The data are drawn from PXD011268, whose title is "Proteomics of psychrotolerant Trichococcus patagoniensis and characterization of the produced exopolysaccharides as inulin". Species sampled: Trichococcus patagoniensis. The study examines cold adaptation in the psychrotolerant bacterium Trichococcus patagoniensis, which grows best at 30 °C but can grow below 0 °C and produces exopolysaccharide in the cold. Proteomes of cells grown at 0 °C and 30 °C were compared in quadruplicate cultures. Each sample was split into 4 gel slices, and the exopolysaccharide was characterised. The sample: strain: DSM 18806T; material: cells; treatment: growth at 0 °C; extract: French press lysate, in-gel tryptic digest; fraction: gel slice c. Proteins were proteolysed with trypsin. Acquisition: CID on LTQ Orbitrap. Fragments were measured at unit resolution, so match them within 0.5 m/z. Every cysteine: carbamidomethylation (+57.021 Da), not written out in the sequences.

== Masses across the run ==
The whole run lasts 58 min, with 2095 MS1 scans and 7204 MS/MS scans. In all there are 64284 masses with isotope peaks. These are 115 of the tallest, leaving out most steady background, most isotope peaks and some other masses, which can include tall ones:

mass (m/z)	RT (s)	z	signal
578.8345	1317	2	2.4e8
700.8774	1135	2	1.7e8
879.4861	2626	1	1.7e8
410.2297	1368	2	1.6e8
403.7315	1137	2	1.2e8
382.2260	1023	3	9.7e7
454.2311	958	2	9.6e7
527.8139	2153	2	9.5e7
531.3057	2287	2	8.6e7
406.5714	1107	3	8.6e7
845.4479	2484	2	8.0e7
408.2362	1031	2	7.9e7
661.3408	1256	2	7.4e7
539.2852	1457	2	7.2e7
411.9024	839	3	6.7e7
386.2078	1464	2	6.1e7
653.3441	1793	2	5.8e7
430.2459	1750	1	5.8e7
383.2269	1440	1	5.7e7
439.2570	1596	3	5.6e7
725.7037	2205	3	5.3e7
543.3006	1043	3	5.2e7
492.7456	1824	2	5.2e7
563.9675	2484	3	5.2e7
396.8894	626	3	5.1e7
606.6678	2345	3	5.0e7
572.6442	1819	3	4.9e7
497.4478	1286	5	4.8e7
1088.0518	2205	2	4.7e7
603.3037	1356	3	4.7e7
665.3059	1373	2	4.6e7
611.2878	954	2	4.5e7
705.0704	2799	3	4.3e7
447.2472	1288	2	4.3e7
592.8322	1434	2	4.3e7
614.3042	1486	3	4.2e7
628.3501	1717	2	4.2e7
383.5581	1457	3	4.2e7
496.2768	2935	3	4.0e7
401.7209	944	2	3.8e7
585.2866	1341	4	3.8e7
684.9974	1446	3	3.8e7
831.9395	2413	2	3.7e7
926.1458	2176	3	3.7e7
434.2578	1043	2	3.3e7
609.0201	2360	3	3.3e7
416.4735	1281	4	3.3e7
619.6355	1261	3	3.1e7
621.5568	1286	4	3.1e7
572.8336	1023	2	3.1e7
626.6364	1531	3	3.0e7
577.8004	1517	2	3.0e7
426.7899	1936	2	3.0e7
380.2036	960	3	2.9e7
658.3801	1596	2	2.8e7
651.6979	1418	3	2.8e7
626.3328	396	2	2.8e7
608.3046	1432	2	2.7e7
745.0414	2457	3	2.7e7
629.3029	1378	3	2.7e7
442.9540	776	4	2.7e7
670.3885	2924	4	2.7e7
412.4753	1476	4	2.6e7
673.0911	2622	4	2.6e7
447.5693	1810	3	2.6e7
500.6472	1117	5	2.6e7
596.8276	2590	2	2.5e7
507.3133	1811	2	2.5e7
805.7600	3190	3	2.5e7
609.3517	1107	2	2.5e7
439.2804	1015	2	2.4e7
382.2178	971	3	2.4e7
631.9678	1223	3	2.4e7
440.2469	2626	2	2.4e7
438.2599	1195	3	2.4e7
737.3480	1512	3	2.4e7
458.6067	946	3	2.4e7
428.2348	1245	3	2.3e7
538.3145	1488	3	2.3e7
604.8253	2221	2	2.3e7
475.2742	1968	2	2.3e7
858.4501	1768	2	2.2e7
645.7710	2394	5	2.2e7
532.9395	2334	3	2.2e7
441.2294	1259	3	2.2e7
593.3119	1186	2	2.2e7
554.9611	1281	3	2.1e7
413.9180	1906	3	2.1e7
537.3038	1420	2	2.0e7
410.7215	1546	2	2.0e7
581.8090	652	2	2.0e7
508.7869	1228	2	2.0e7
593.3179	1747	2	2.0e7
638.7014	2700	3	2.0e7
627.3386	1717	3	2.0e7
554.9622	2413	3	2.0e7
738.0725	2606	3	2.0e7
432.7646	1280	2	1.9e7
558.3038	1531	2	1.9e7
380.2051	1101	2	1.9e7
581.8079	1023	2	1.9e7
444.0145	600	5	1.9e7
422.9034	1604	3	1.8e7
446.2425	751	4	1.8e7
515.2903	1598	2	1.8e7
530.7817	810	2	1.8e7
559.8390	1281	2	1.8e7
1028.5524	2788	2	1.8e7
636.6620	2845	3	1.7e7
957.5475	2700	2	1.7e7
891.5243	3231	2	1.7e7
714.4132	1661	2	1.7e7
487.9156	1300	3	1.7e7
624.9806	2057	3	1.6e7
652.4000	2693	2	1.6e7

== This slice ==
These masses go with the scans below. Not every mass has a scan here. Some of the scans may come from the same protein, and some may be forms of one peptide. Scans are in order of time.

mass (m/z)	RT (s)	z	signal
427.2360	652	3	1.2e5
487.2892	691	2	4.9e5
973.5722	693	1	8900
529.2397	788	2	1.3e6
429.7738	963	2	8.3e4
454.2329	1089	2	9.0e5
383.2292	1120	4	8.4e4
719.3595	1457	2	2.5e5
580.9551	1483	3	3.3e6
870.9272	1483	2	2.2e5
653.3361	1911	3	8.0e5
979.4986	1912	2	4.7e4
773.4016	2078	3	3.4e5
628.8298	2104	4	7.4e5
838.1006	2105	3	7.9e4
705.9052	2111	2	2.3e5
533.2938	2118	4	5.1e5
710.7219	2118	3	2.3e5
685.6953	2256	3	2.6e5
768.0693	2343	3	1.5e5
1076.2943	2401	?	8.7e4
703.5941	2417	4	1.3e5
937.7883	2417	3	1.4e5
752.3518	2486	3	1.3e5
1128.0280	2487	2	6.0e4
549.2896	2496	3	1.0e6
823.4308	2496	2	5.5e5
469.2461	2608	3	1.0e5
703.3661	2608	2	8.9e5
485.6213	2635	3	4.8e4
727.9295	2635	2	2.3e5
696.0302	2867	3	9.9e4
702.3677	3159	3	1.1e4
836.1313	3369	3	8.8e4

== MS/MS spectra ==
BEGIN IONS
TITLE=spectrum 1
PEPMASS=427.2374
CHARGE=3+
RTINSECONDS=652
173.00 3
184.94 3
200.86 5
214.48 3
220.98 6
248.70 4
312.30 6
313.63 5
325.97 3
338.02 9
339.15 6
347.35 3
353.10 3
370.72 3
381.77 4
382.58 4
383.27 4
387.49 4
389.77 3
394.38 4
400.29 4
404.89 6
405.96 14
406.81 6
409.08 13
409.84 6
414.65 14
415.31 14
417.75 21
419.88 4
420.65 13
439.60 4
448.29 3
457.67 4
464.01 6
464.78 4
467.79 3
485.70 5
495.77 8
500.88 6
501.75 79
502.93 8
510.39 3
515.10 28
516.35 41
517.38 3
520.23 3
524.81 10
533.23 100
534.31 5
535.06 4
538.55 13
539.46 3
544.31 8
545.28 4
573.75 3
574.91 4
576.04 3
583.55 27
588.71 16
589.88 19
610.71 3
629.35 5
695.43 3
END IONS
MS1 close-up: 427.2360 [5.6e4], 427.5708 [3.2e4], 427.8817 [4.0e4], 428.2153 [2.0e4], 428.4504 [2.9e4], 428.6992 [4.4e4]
Proposed sequence: no confident match

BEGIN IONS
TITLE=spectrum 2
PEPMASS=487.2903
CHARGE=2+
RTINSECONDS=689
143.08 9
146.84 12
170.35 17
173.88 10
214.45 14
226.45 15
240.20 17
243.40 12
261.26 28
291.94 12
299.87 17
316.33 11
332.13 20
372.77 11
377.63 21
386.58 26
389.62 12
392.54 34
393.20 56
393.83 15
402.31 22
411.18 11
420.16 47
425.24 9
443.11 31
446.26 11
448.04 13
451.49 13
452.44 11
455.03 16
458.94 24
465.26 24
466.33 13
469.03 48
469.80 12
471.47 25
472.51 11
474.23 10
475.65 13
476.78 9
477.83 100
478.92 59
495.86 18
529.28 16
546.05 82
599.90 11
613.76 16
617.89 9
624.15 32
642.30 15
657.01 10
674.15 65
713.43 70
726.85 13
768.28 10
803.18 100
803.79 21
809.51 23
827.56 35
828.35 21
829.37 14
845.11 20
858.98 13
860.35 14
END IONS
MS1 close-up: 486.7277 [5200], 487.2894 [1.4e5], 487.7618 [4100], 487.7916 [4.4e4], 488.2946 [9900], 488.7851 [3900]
Proposed sequence: GIEKTIANK
Reliability: 99%
Also possible: none
Fragment assignments: a(2)+ (143.08) | y(2)+ (261.26) | y(3)+ (332.13) | y(7)++ (402.31) | b(4)-NH3+ (411.18) | y(8)++ (458.94) | parent-H2O++ (477.83) | b(5)+ (529.28) | y(5)+ (546.05) | b(6)+ (642.30) | y(6)+ (674.15) | b(7)+ (713.43) | y(7)+ (803.18) | b(8)-H2O+ (809.51) | b(8)+ (827.56)

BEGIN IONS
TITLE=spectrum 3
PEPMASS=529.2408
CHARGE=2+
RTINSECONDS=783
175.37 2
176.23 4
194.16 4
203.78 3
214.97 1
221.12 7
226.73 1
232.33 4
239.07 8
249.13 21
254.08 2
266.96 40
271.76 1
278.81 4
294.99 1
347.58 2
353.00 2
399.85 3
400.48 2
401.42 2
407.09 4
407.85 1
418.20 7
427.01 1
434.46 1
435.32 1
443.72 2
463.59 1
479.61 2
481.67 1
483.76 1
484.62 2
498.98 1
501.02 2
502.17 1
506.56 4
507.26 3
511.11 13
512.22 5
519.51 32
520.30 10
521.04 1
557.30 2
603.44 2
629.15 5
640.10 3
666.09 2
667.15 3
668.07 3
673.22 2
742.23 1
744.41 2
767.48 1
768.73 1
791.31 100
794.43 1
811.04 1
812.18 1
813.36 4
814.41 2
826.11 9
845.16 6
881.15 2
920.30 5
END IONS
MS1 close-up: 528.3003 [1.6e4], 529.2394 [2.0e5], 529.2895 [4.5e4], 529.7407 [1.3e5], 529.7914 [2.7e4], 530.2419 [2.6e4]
Proposed sequence: HEPFEGEGR
Reliability: 99%
Also possible: none
Fragment assignments: a(2)+ (239.07) | b(2)-H2O+ (249.13) | b(2)+ (266.96) | y(6)++ (347.58) | y(4)+ (418.20) | b(4)+ (511.11) | b(4)+ M+1 (512.22) | b(5)+ (640.10) | y(7)+ (791.31) | b(7)+ (826.11) | y(8)+ (920.30)

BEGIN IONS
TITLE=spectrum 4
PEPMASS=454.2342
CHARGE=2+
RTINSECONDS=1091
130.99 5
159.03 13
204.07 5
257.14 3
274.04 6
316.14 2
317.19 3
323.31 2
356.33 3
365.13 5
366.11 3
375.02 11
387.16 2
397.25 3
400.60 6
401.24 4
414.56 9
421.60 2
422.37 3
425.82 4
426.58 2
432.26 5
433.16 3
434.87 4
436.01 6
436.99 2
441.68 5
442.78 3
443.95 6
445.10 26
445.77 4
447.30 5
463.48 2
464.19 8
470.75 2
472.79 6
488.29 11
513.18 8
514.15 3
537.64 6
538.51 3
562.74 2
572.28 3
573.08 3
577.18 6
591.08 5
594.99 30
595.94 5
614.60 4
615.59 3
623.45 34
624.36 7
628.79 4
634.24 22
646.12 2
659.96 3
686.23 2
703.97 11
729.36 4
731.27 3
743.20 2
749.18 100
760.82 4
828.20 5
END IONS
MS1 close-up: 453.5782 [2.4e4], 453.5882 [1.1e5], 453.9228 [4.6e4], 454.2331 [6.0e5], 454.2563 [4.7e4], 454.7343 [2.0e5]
Proposed sequence: SADGLM[Oxidation]IGK
Reliability: 99%
Also possible: none
Fragment assignments: a(2)+ (130.99) | b(2)+ (159.03) | y(2)+ (204.07) | b(3)+ (274.04) | y(3)+ (317.19) | y(7)++ (375.02) | b(5)+ (443.95) | parent-H2O++ (445.10) | y(4)+ (464.19) | b(6)-H2O+ (573.08) | y(5)+ (577.18) | b(6)+ (591.08) | y(6)+ (634.24) | b(7)-H2O+ (686.23) | b(7)+ (703.97) | y(7)-H2O+ (731.27) | b(8)-H2O+ (743.20) | y(7)+ (749.18)

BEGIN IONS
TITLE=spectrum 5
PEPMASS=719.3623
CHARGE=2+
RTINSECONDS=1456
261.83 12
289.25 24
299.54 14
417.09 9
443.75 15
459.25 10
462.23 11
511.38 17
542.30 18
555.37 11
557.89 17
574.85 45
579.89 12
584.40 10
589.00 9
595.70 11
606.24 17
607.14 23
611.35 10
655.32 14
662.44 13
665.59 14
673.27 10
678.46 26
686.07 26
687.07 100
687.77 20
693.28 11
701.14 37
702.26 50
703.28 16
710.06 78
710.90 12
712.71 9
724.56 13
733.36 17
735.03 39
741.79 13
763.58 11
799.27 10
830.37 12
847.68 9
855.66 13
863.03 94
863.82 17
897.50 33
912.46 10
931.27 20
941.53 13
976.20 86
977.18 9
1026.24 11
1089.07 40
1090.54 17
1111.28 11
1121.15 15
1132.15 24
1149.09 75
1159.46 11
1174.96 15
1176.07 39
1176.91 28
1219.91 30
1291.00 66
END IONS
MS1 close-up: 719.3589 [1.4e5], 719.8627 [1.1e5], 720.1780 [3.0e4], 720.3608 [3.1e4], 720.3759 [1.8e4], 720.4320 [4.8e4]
Proposed sequence: M[Oxidation]NSLLQEM[Oxidation]GIAAK
Reliability: 99%
Also possible: none
Fragment assignments: b(2)+ (261.83) | b(4)-H2O+ (443.75) | b(5)-NH3+ (557.89) | b(5)+ (574.85) | y(6)-NH3+ or y(11)++ (589.00) | y(6)+ (606.24) | b(6)-NH3+ (686.07) | parent-H2O++ (710.06) | y(7)+ (735.03) | y(8)+ (863.03) | y(9)+ (976.20) | y(9)+ M+1 (977.18) | b(10)-NH3+ (1132.15) | b(10)+ (1149.09)

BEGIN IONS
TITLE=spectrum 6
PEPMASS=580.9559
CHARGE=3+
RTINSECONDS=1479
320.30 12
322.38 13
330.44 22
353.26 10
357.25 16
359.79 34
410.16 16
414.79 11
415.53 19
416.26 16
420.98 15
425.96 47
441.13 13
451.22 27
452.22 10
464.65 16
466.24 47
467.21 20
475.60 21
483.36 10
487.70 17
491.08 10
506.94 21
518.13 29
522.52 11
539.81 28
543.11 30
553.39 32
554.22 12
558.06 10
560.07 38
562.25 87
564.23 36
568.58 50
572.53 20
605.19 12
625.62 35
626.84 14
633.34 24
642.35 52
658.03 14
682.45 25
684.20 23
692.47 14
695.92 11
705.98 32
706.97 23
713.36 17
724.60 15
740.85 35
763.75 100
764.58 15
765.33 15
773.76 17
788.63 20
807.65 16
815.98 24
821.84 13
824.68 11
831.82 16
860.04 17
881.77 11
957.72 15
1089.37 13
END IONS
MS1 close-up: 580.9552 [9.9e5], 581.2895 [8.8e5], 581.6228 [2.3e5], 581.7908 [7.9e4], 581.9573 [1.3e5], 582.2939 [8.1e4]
Proposed sequence: DVDPHAAPGYIETVEK
Reliability: 99%
Also possible: none
Fragment assignments: y(3)-H2O+ (357.25) | y(6)++ (359.79) | b(5)+ (564.23) | b(11)++ (568.58) | y(5)+ (605.19) | b(12)++ (633.34) | y(12)++ (658.03) | b(13)++ (684.20) | y(14)++ (763.75)

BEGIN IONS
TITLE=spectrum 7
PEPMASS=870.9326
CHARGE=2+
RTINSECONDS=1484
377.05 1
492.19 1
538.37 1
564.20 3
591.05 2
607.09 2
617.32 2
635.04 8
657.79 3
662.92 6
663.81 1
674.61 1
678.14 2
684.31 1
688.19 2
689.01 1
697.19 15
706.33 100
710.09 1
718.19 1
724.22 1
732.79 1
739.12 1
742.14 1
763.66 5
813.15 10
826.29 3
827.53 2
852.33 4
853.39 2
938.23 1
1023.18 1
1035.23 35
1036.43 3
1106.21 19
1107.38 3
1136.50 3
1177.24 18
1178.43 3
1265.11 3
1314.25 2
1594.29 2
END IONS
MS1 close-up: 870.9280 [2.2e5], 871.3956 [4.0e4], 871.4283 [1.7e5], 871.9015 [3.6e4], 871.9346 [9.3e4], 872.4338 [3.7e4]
Proposed sequence: DVDPHAAPGYIETVEK
Reliability: 99%
Also possible: none
Fragment assignments: b(6)+ (635.04) | y(12)++ (657.79) | a(7)+ (678.14) | b(7)-H2O+ (688.19) | b(7)-H2O+ M+1 (689.01) | y(13)-H2O++ (697.19) | y(13)++ (706.33) | y(14)++ (763.66) | y(15)++ (813.15) | b(10)+ (1023.18) | y(9)+ (1035.23) | y(9)+ M+1 (1036.43) | y(10)+ (1106.21) | y(10)+ M+1 (1107.38) | y(11)+ (1177.24) | y(11)+ M+1 (1178.43) | b(12)+ (1265.11) | b(15)+ (1594.29)

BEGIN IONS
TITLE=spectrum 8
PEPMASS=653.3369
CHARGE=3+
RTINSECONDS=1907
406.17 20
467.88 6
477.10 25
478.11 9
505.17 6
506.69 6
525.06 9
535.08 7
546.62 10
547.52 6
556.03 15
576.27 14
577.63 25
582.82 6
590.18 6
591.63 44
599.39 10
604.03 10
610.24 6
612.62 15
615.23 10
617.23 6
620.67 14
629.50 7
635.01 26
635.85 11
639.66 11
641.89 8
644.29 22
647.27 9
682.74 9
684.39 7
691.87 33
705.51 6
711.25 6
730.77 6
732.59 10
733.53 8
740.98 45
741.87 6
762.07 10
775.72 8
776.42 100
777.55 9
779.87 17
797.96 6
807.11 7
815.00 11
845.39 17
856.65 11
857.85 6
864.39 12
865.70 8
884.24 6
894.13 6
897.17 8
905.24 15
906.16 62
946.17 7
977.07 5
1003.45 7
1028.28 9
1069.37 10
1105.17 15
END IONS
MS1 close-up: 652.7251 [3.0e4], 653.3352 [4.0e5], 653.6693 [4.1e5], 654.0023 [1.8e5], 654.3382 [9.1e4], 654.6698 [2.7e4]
Proposed sequence: SM[Oxidation]TGHLLGAAGGIEAVACVK
Reliability: 99%
Also possible: none
Fragment assignments: y(3)+ (406.17) | y(4)+ (477.10) | b(11)++ (506.69) | y(5)+ (576.27) | b(13)++ (591.63) | a(6)+ (615.23) | y(6)+ (647.27) | b(15)++ (691.87) | b(16)++ (740.98) | y(7)+ (776.42) | y(7)+ M+1 (777.55) | b(9)+ (884.24) | b(19)++ (906.16) | y(10)+ (1003.45) | b(12)+ (1069.37)

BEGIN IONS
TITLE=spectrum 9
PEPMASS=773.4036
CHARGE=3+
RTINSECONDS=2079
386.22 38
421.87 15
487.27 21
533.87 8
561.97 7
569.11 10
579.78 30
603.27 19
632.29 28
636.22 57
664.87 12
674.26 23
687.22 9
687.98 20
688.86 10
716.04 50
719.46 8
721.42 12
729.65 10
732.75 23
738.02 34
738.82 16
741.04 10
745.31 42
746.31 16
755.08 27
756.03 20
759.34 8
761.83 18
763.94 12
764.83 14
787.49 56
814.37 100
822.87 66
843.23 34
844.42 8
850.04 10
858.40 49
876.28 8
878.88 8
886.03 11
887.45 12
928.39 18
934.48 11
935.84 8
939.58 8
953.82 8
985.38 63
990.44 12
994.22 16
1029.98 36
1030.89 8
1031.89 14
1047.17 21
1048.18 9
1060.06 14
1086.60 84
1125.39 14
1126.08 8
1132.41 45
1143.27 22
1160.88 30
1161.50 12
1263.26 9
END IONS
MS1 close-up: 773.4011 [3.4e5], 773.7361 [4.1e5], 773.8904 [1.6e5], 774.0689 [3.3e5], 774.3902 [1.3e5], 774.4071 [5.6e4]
Proposed sequence: RVPPM[Oxidation]FVPM[Oxidation]AIGNMAAGNTAIK
Reliability: 99%
Also possible: none
Fragment assignments: b(10)++ (579.78) | y(6)+ (603.27) | b(11)++ (636.22) | b(12)++ (664.87) | y(7)+ (674.26) | y(15)++ (738.02) | y(8)+ (745.31) | y(8)+ M+1 (746.31) | b(14)++ (787.49) | b(15)++ (822.87) | b(7)+ (843.23) | b(7)+ M+1 (844.42) | b(16)++ (858.40) | y(9)+ (876.28) | b(19)-H2O++ (985.38) | y(10)+ (990.44) | b(20)++ (1029.98) | y(20)++ (1031.89) | b(21)++ (1086.60)

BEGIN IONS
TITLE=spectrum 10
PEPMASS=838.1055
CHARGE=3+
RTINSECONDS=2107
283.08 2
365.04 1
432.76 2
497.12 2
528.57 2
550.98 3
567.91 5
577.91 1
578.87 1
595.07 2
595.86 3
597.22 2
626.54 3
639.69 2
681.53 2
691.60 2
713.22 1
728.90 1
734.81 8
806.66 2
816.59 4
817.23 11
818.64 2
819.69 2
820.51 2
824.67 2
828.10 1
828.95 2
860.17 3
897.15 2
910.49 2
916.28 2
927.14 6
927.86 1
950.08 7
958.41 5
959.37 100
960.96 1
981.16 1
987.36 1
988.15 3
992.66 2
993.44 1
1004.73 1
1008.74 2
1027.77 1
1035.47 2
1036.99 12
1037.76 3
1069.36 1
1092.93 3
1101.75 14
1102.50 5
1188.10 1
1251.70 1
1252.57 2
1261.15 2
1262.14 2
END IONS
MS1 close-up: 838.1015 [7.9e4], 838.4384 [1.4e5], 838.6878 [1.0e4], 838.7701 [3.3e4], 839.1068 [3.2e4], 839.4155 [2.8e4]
Proposed sequence: YFEGVPTPLKEPEKTDM[Oxidation]VIFR
Reliability: 99%
Also possible: none
Fragment assignments: b(4)+ (497.12) | y(19)+++ (734.81) | b(16)++ (916.28) | y(16)++ (959.37) | y(18)++ (1036.99) | y(19)++ (1101.75)

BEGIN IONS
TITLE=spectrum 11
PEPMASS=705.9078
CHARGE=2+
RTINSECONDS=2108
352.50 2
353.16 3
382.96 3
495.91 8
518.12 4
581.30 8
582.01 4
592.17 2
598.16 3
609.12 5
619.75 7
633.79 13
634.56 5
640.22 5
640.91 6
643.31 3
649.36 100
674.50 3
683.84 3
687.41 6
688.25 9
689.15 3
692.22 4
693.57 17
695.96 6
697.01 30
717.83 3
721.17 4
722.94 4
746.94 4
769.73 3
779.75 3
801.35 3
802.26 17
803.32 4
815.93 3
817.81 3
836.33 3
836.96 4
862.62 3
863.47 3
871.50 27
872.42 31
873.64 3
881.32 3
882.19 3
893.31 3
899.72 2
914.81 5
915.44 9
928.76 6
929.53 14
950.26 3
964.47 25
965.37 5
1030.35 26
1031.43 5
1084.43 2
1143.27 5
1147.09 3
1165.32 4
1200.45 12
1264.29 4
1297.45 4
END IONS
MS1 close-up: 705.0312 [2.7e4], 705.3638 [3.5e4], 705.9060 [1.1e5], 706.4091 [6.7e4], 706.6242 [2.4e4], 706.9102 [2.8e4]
Proposed sequence: IPGIDINGLNGTVK
Reliability: 99%
Also possible: none
Fragment assignments: a(4)+ (353.16) | y(5)+ (518.12) | b(6)+ (609.12) | y(13)++ (649.36) | y(7)+ (688.25) | y(7)+ M+1 (689.15) | parent-H2O++ (697.01) | y(8)+ (802.26) | y(8)+ M+1 (803.32) | b(9)+ (893.31) | y(9)+ (915.44) | y(10)+ (1030.35) | y(10)+ M+1 (1031.43) | y(12)+ (1200.45) | y(13)+ (1297.45)

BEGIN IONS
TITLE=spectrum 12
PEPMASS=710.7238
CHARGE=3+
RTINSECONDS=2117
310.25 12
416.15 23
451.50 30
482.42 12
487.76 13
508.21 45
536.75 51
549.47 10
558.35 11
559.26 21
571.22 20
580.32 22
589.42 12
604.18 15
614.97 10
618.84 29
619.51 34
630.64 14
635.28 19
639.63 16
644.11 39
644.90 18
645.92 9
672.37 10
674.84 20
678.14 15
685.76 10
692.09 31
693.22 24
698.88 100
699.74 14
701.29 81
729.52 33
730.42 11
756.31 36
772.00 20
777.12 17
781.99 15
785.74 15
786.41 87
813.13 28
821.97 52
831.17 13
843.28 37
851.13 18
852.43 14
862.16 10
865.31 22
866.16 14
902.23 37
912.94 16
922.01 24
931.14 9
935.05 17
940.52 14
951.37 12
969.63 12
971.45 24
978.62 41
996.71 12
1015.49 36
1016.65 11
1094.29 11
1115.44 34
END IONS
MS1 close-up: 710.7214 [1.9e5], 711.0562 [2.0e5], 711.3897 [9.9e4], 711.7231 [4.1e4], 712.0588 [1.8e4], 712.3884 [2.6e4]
Proposed sequence: HLRPDPDALGSQNGLASLIR
Reliability: 99%
Also possible: none
Fragment assignments: b(5)++ (310.25) | b(7)++ (416.15) | b(9)++ (508.21) | b(10)++ (536.75) | y(11)++ (558.35) | y(5)+ (559.26) | b(11)++ (580.32) | y(12)++ or b(18)+++ (614.97) | b(12)++ (644.11) | y(6)+ (672.37) | b(13)++ (701.29) | y(7)+ (729.52) | y(7)+ M+1 (730.42) | y(15)++ (756.31) | b(15)++ (786.41) | b(16)++ (821.97) | b(7)+ (831.17) | y(8)+ (843.28) | b(17)++ (865.31) | b(8)+ (902.23) | b(18)++ (922.01) | y(18)++ (940.52) | y(9)+ (971.45) | b(19)++ (978.62) | b(9)+ (1015.49) | b(9)+ M+1 (1016.65) | y(11)+ (1115.44)

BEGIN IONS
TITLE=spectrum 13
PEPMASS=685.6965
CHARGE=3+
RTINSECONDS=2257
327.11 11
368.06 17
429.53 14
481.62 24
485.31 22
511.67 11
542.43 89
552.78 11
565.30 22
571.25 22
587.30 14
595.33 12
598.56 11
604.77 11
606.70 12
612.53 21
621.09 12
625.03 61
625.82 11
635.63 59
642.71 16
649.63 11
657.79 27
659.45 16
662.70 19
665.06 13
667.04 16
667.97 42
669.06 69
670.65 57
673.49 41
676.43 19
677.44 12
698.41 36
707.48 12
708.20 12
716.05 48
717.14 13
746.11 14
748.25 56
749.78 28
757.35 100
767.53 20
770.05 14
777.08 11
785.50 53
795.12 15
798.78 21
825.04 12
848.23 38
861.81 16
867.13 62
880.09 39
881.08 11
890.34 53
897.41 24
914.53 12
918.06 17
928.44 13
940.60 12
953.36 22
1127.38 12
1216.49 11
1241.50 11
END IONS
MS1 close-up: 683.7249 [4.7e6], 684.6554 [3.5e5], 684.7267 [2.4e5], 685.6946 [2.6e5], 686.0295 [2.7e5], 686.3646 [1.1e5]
Proposed sequence: KAGVGVIPGSAFGESGVGYFR
Reliability: 99%
Also possible: none
Fragment assignments: y(3)+ (485.31) | y(4)+ (542.43) | b(13)++ (571.25) | y(11)++ (595.33) | b(14)++ (635.63) | y(6)+ (698.41) | b(16)++ (708.20) | y(14)++ (716.05) | b(17)++ (757.35) | y(7)-H2O+ (767.53) | b(18)-H2O++ (777.08) | y(7)+ (785.50) | y(8)-NH3+ (897.41) | y(8)+ (914.53) | y(19)++ (928.44)

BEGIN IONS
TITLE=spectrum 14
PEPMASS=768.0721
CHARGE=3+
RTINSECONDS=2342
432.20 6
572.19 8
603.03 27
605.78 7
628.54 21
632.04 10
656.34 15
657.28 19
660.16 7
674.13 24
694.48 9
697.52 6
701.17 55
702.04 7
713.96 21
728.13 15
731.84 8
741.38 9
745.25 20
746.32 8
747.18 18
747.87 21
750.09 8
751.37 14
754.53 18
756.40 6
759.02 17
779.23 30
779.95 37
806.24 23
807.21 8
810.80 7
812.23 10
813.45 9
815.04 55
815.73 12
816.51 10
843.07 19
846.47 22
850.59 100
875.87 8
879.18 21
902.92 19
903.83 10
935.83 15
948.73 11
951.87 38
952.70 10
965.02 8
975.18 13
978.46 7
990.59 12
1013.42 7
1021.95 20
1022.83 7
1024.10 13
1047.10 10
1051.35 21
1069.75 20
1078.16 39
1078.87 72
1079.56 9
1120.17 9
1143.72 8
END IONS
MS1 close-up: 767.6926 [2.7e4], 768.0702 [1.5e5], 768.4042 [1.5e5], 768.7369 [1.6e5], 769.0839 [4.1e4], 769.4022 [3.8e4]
Against scan 9, the neutral mass is about 15.99 Da lighter. The peaks in common include scan 9's b(7)+, y(6)+, y(7)+ and y(8)+. Moved by the same mass, divided by the ion's charge: that scan's b(14)++ to 779.23, b(15)++ to 815.04, b(16)++ to 850.59, b(20)++ to 1021.95, b(21)++ to 1078.87.
Proposed sequence: RVPPM[Oxidation]FVPMAIGNMAAGNTAIK
Reliability: 65%
Also possible: RVPPMFVPM[Oxidation]AIGNMAAGNTAIK (prob. 35%)
Localization is not certain.
Fragment assignments (best match): y(4)+ (432.20) | y(6)+ (603.03) | y(7)+ (674.13) | b(13)++ (713.96) | y(8)-NH3+ (728.13) | y(8)+ (745.25) | y(8)+ M+1 (746.32) | b(14)++ (779.23) | y(16)++ (779.95) | b(15)++ (815.04) | b(7)+ (843.07) | b(16)++ (850.59) | b(18)++ (935.83) | y(19)++ (975.18) | b(20)++ (1021.95) | y(20)++ (1024.10) | b(21)++ (1078.87)

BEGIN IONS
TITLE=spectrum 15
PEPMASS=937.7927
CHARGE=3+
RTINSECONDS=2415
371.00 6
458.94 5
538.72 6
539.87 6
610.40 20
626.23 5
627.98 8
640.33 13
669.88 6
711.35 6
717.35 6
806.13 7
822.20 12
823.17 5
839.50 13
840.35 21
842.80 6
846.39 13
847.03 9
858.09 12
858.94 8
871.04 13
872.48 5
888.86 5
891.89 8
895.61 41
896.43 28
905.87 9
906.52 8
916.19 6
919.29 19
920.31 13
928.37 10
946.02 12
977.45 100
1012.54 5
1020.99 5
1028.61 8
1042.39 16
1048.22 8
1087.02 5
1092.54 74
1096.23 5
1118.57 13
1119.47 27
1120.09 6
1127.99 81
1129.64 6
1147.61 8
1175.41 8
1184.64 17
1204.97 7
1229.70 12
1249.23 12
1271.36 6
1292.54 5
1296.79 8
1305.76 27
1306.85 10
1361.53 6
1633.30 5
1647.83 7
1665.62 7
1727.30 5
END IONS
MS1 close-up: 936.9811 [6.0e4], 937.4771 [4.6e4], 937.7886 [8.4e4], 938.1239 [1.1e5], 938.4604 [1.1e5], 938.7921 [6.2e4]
Proposed sequence: TVNEIATEYPEVTVDHLYVDAASM[Oxidation]K
Reliability: 90%
Also possible: none
Fragment assignments: b(6)-H2O+ (610.40) | b(7)-H2O+ (711.35) | b(8)-H2O+ (840.35) | y(23)+++ (871.04) | y(16)++ (895.61) | y(17)++ (977.45) | y(18)++ (1042.39) | y(19)++ (1092.54) | b(10)+ (1118.57) | y(20)-NH3++ or y(20)-H2O++ (1119.47) | y(20)++ (1127.99) | y(21)++ (1184.64) | b(11)-H2O+ (1229.70) | y(22)++ (1249.23)

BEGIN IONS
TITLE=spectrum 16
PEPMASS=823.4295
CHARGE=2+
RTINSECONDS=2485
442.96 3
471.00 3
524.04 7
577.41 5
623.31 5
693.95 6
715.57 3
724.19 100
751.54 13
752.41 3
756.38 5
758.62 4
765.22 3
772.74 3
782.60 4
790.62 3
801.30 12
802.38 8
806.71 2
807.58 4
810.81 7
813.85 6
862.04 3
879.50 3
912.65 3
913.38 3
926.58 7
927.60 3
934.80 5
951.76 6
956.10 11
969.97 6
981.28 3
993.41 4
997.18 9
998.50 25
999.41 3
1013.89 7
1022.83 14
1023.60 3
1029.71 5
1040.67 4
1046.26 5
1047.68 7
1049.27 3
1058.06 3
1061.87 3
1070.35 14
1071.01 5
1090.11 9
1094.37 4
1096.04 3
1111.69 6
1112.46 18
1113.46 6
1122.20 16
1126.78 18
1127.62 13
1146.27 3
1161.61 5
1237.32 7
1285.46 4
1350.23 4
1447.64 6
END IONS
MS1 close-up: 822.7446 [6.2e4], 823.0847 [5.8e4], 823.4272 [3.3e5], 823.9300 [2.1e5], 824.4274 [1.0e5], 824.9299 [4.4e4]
Proposed sequence: VVPLEDEVAAVYADR
Reliability: 99%
Also possible: none
Fragment assignments: y(4)+ (524.04) | y(5)+ (623.31) | y(13)++ (724.19) | y(9)+ (993.41) | b(11)+ (1122.20) | y(11)+ (1237.32) | b(12)+ (1285.46) | y(13)+ (1447.64)

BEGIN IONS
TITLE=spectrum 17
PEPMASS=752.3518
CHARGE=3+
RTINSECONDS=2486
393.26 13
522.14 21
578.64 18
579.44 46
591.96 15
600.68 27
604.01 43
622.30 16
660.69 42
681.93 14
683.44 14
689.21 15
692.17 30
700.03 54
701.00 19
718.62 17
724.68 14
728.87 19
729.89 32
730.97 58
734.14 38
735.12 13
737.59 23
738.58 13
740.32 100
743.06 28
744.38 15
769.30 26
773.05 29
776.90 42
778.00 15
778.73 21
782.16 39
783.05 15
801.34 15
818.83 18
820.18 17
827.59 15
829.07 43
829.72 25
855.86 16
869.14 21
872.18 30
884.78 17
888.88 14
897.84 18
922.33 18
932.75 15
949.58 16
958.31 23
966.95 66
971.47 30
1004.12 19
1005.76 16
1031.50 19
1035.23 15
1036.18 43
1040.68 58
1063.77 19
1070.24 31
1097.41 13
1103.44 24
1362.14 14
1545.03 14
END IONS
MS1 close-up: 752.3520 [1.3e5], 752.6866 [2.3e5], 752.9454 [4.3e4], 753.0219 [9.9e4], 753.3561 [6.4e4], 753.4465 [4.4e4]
Proposed sequence: GPSMDIVTACASATNSIGEAFR
Reliability: 99%
Also possible: none
Fragment assignments: y(3)+ (393.26) | y(4)+ (522.14) | b(13)-H2O++ (622.30) | b(14)++ (681.93) | y(6)+ (692.17) | b(7)+ (700.03) | b(7)+ M+1 (701.00) | b(15)-H2O++ (729.89) | y(15)-H2O++ (769.30) | y(15)++ (778.73) | b(16)++ (782.16) | b(8)+ (801.34) | y(16)-H2O++ (818.83) | y(16)++ (827.59) | b(17)-H2O++ (829.72) | b(9)+ (872.18) | y(17)++ (884.78) | b(20)-H2O++ (958.31) | b(21)++ (1040.68) | b(11)+ (1103.44)

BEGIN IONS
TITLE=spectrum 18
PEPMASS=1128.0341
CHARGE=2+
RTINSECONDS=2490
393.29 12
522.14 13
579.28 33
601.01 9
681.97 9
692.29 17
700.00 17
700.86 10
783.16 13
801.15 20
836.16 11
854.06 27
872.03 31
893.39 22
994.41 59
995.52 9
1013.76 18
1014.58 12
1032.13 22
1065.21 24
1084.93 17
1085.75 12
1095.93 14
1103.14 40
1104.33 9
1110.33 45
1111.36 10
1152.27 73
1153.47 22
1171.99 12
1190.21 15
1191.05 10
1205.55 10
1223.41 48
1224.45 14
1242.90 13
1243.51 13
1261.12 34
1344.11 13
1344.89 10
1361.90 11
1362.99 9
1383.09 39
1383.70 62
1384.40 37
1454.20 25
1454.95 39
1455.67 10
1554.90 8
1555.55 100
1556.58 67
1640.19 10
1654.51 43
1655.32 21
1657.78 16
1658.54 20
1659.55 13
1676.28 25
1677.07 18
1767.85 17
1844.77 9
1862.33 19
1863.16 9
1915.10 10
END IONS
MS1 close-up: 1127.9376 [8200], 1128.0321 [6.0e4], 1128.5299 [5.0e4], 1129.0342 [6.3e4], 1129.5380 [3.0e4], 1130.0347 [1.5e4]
The same neutral mass as scan 17, at another charge and at about the same time. Shared peaks include that scan's b(7)+, b(8)+, b(9)+, b(11)+ and y(4)+.
Proposed sequence: GPSMDIVTACASATNSIGEAFR
Reliability: 99%
Also possible: none
Fragment assignments: y(4)+ (522.14) | y(5)+ (579.28) | b(6)+ (601.01) | b(7)-H2O+ (681.97) | y(6)+ or y(13)++ (692.29) | b(7)+ (700.00) | b(7)+ M+1 (700.86) | b(8)-H2O+ (783.16) | b(8)+ (801.15) | b(9)-H2O+ (854.06) | b(9)+ (872.03) | y(8)+ (893.39) | y(9)+ (994.41) | y(9)+ M+1 (995.52) | b(10)+ (1032.13) | y(10)+ (1065.21) | b(11)+ (1103.14) | b(11)+ M+1 (1104.33) | y(11)+ (1152.27) | y(11)+ M+1 (1153.47) | b(12)+ (1190.21) | b(12)+ M+1 (1191.05) | y(12)+ (1223.41) | y(12)+ M+1 (1224.45) | b(13)+ (1261.12) | y(13)+ (1383.70) | y(14)+ (1454.20) | y(15)+ (1555.55) | y(15)+ M+1 (1556.58) | y(16)+ (1654.51) | y(16)+ M+1 (1655.32) | b(17)-H2O+ (1658.54) | b(17)-H2O+ M+1 (1659.55) | b(17)+ (1676.28) | y(17)+ (1767.85) | b(19)+ (1862.33) | b(19)+ M+1 (1863.16)

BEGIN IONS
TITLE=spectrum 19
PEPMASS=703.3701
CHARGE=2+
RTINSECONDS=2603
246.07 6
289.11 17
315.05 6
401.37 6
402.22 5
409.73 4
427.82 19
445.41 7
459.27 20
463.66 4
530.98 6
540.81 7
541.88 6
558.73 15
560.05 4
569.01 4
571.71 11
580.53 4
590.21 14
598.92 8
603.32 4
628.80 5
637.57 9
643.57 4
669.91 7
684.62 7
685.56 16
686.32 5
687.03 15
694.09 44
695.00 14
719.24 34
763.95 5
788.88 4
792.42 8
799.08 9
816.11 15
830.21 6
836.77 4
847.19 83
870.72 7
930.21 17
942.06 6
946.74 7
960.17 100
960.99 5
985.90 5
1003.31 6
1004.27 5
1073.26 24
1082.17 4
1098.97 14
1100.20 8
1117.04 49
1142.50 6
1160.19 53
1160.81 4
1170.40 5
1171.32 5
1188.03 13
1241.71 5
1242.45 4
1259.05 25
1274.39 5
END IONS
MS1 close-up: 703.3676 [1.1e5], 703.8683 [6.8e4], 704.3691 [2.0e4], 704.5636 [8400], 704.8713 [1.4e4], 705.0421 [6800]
Proposed sequence: MNSLLQEMGIAAK
Reliability: 99%
Also possible: none
Fragment assignments: y(3)+ (289.11) | b(3)-H2O+ (315.05) | b(4)-H2O+ (427.82) | y(5)+ (459.27) | a(5)+ (530.98) | y(11)-H2O++ (571.71) | y(6)+ (590.21) | y(12)++ (637.57) | b(6)+ (687.03) | parent-H2O++ (694.09) | y(7)+ (719.24) | b(7)-NH3+ (799.08) | b(7)+ (816.11) | y(8)-NH3+ (830.21) | y(8)+ (847.19) | b(8)-NH3+ (930.21) | y(9)+ (960.17) | y(9)+ M+1 (960.99) | y(10)+ (1073.26) | y(11)-H2O+ (1142.50) | y(11)+ (1160.19) | b(11)-H2O+ (1170.40) | b(12)-NH3+ (1242.45) | y(12)+ (1274.39)

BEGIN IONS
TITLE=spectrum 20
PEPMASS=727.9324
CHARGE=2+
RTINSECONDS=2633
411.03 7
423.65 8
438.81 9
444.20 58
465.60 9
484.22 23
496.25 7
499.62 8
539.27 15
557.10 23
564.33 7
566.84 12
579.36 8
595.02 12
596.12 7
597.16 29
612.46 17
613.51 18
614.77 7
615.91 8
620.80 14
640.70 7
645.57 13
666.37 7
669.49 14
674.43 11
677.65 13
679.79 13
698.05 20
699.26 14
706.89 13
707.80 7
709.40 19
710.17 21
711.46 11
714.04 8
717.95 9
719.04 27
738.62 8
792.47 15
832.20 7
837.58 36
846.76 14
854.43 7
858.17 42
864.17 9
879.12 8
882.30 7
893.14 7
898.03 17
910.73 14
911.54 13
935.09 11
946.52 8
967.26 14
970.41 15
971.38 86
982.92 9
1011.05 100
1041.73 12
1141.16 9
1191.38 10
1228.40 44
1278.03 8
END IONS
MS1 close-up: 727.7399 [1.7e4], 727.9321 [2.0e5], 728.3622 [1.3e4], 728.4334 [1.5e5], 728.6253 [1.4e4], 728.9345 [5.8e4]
Proposed sequence: LISGILEGDLPSLK
Reliability: 90%
Also possible: none
Fragment assignments: y(4)+ (444.20) | b(5)+ (484.22) | y(5)+ (557.10) | b(6)-H2O+ (579.36) | b(6)+ (597.16) | y(12)++ (614.77) | parent-H2O++ (719.04) | y(8)+ (858.17) | y(9)+ (971.38) | y(12)+ (1228.40)

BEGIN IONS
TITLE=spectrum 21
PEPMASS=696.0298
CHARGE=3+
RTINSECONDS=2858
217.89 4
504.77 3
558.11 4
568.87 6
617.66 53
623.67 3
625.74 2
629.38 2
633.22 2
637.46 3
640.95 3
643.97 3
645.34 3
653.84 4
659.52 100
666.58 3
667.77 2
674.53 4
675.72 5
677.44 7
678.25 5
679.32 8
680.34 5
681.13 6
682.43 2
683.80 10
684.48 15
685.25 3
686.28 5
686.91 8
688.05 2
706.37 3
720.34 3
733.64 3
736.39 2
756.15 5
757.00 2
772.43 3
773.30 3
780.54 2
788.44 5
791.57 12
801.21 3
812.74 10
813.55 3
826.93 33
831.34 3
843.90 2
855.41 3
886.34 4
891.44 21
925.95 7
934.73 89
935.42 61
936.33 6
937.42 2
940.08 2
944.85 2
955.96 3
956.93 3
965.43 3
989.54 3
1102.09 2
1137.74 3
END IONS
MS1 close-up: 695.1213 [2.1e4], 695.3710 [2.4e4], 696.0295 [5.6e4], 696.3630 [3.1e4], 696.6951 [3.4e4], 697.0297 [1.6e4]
Proposed sequence: GCSEADAILLAAIGGPKWEK
Reliability: 90%
Also possible: none
Fragment assignments: y(15)++ (791.57) | b(17)++ (812.74) | y(16)++ (826.93) | y(17)++ (891.44) | y(18)++ (934.73)

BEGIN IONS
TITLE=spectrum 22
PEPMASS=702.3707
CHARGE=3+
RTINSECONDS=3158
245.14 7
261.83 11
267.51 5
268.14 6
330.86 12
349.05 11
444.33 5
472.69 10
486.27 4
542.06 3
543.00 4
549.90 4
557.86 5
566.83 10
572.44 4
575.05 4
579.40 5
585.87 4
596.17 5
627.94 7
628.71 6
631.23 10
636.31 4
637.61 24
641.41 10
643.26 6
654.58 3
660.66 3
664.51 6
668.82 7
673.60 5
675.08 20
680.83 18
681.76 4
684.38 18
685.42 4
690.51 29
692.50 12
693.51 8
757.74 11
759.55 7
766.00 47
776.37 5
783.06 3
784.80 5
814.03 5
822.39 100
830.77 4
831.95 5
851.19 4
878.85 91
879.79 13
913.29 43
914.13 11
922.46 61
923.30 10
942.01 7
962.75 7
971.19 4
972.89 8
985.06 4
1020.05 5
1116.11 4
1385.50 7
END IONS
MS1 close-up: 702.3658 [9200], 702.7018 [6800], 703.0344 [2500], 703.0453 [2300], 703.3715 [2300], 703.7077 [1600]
Proposed sequence: M[Oxidation]NSLLQEMGIAAKAAANSLR
Reliability: 99%
Also possible: none
Fragment assignments: b(2)+ (261.83) | b(3)-H2O+ (330.86) | b(3)+ (349.05) | b(5)+ (575.05) | y(6)+ (631.23) | y(13)++ (637.61) | y(7)-H2O+ (684.38) | y(7)-H2O+ M+1 (685.42) | y(15)++ (766.00) | y(16)++ (822.39) | y(17)++ (878.85) | y(18)++ (922.46)

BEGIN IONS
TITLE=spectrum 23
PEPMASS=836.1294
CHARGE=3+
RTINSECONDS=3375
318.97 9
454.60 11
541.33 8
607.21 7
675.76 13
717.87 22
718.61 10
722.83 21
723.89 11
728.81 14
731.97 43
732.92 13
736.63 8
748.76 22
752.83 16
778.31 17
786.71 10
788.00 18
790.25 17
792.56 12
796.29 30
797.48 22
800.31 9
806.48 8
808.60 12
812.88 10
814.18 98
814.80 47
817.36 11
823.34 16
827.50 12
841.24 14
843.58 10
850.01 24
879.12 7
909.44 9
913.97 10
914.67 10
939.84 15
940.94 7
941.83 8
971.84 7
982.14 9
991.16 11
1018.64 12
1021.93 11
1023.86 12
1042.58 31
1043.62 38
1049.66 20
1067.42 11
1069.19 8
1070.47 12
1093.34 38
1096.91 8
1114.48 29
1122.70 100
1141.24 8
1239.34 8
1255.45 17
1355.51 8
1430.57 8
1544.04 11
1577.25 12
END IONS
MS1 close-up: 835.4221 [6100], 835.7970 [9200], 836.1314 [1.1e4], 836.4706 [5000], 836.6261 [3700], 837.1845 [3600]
Proposed sequence: none found

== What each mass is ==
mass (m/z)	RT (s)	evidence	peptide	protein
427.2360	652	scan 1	unassigned	-
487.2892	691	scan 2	GIEKTIANK	Isocitrate dehydrogenase [NADP] (A0A2T5IRE4)
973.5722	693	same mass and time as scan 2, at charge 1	GIEKTIANK	Isocitrate dehydrogenase [NADP] (A0A2T5IRE4)
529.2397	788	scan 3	HEPFEGEGR	gpmI
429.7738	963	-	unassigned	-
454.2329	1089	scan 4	SADGLM[Oxidation]IGK	proA
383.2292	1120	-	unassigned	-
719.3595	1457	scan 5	M[Oxidation]NSLLQEM[Oxidation]GIAAK	proA
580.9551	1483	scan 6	DVDPHAAPGYIETVEK	gpmI
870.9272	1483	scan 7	DVDPHAAPGYIETVEK	gpmI
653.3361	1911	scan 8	SM[Oxidation]TGHLLGAAGGIEAVACVK	3-oxoacyl-[acyl-carrier-protein] synthase 2 (A0A2T5IKG9)
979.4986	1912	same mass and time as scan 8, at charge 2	SM[Oxidation]TGHLLGAAGGIEAVACVK	3-oxoacyl-[acyl-carrier-protein] synthase 2 (A0A2T5IKG9)
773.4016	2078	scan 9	RVPPM[Oxidation]FVPM[Oxidation]AIGNMAAGNTAIK	3-oxoacyl-[acyl-carrier-protein] synthase 2 (A0A2T5IKG9)
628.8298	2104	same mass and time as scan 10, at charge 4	YFEGVPTPLKEPEKTDM[Oxidation]VIFR	Isocitrate dehydrogenase [NADP] (A0A2T5IRE4)
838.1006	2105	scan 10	YFEGVPTPLKEPEKTDM[Oxidation]VIFR	Isocitrate dehydrogenase [NADP] (A0A2T5IRE4)
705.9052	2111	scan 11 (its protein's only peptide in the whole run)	IPGIDINGLNGTVK	Oligopeptide transport system permease protein (A0A2T5IKX8) (rests on one peptide)
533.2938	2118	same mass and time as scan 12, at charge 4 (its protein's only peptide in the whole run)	HLRPDPDALGSQNGLASLIR	Phosphoesterase RecJ-like protein (A0A2T5I800) (rests on one peptide)
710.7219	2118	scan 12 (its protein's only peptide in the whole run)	HLRPDPDALGSQNGLASLIR	Phosphoesterase RecJ-like protein (A0A2T5I800) (rests on one peptide)
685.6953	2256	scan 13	KAGVGVIPGSAFGESGVGYFR	Aminotransferase (A0A2T5I8U2)
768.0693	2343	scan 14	RVPPM[Oxidation]FVPMAIGNMAAGNTAIK (site uncertain)	3-oxoacyl-[acyl-carrier-protein] synthase 2 (A0A2T5IKG9)
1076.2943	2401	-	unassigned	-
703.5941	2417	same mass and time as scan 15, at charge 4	TVNEIATEYPEVTVDHLYVDAASM[Oxidation]K	leuB
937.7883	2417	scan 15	TVNEIATEYPEVTVDHLYVDAASM[Oxidation]K	leuB
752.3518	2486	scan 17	GPSMDIVTACASATNSIGEAFR	3-oxoacyl-[acyl-carrier-protein] synthase 2 (A0A2T5IKG9)
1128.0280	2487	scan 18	GPSMDIVTACASATNSIGEAFR	3-oxoacyl-[acyl-carrier-protein] synthase 2 (A0A2T5IKG9)
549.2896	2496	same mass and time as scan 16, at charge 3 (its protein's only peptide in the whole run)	VVPLEDEVAAVYADR	Zinc transport system substrate-binding protein (A0A2T5IQ09) (rests on one peptide)
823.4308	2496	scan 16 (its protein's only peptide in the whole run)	VVPLEDEVAAVYADR	Zinc transport system substrate-binding protein (A0A2T5IQ09) (rests on one peptide)
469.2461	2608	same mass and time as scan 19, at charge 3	MNSLLQEMGIAAK	proA
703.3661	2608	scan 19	MNSLLQEMGIAAK	proA
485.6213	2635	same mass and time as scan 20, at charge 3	LISGILEGDLPSLK	1,2-diacylglycerol-3-alpha-glucose alpha-1,2-glucosyltransferase (A0A2T5IR41)
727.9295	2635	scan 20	LISGILEGDLPSLK	1,2-diacylglycerol-3-alpha-glucose alpha-1,2-glucosyltransferase (A0A2T5IR41)
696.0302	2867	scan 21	GCSEADAILLAAIGGPKWEK	leuB
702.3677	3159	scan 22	M[Oxidation]NSLLQEMGIAAKAAANSLR	proA
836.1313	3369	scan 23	unassigned	-

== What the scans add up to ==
- Scans 2 and 10: 2 peptides of Isocitrate dehydrogenase [NADP] (C8U37_101225, A0A2T5IRE4). These scans cover residues 124-144 and 385-393 of its 424 residues.
- Scans 3, 6 and 7: 2 peptides of 2,3-bisphosphoglycerate-independent phosphoglycerate mutase (gpmI, A0A2T5IN72). These scans cover residues 154-169 and 347-355 of its 510 residues.
- Scans 4, 5, 19 and 22: 3 peptides of Gamma-glutamyl phosphate reductase (proA, A0A2T5IFT1). These scans cover residues 1-20 and 102-110 of its 416 residues.
- Scans 8, 9, 14, 17 and 18: 3 peptides of 3-oxoacyl-[acyl-carrier-protein] synthase 2 (C8U37_10974, A0A2T5IKG9). These scans cover residues 127-148, 153-174 and 334-353 of its 411 residues.
- Scans 15 and 21: 2 peptides of 3-isopropylmalate dehydrogenase (leuB, A0A2T5IAW4). These scans cover residues 62-81 and 198-222 of its 348 residues.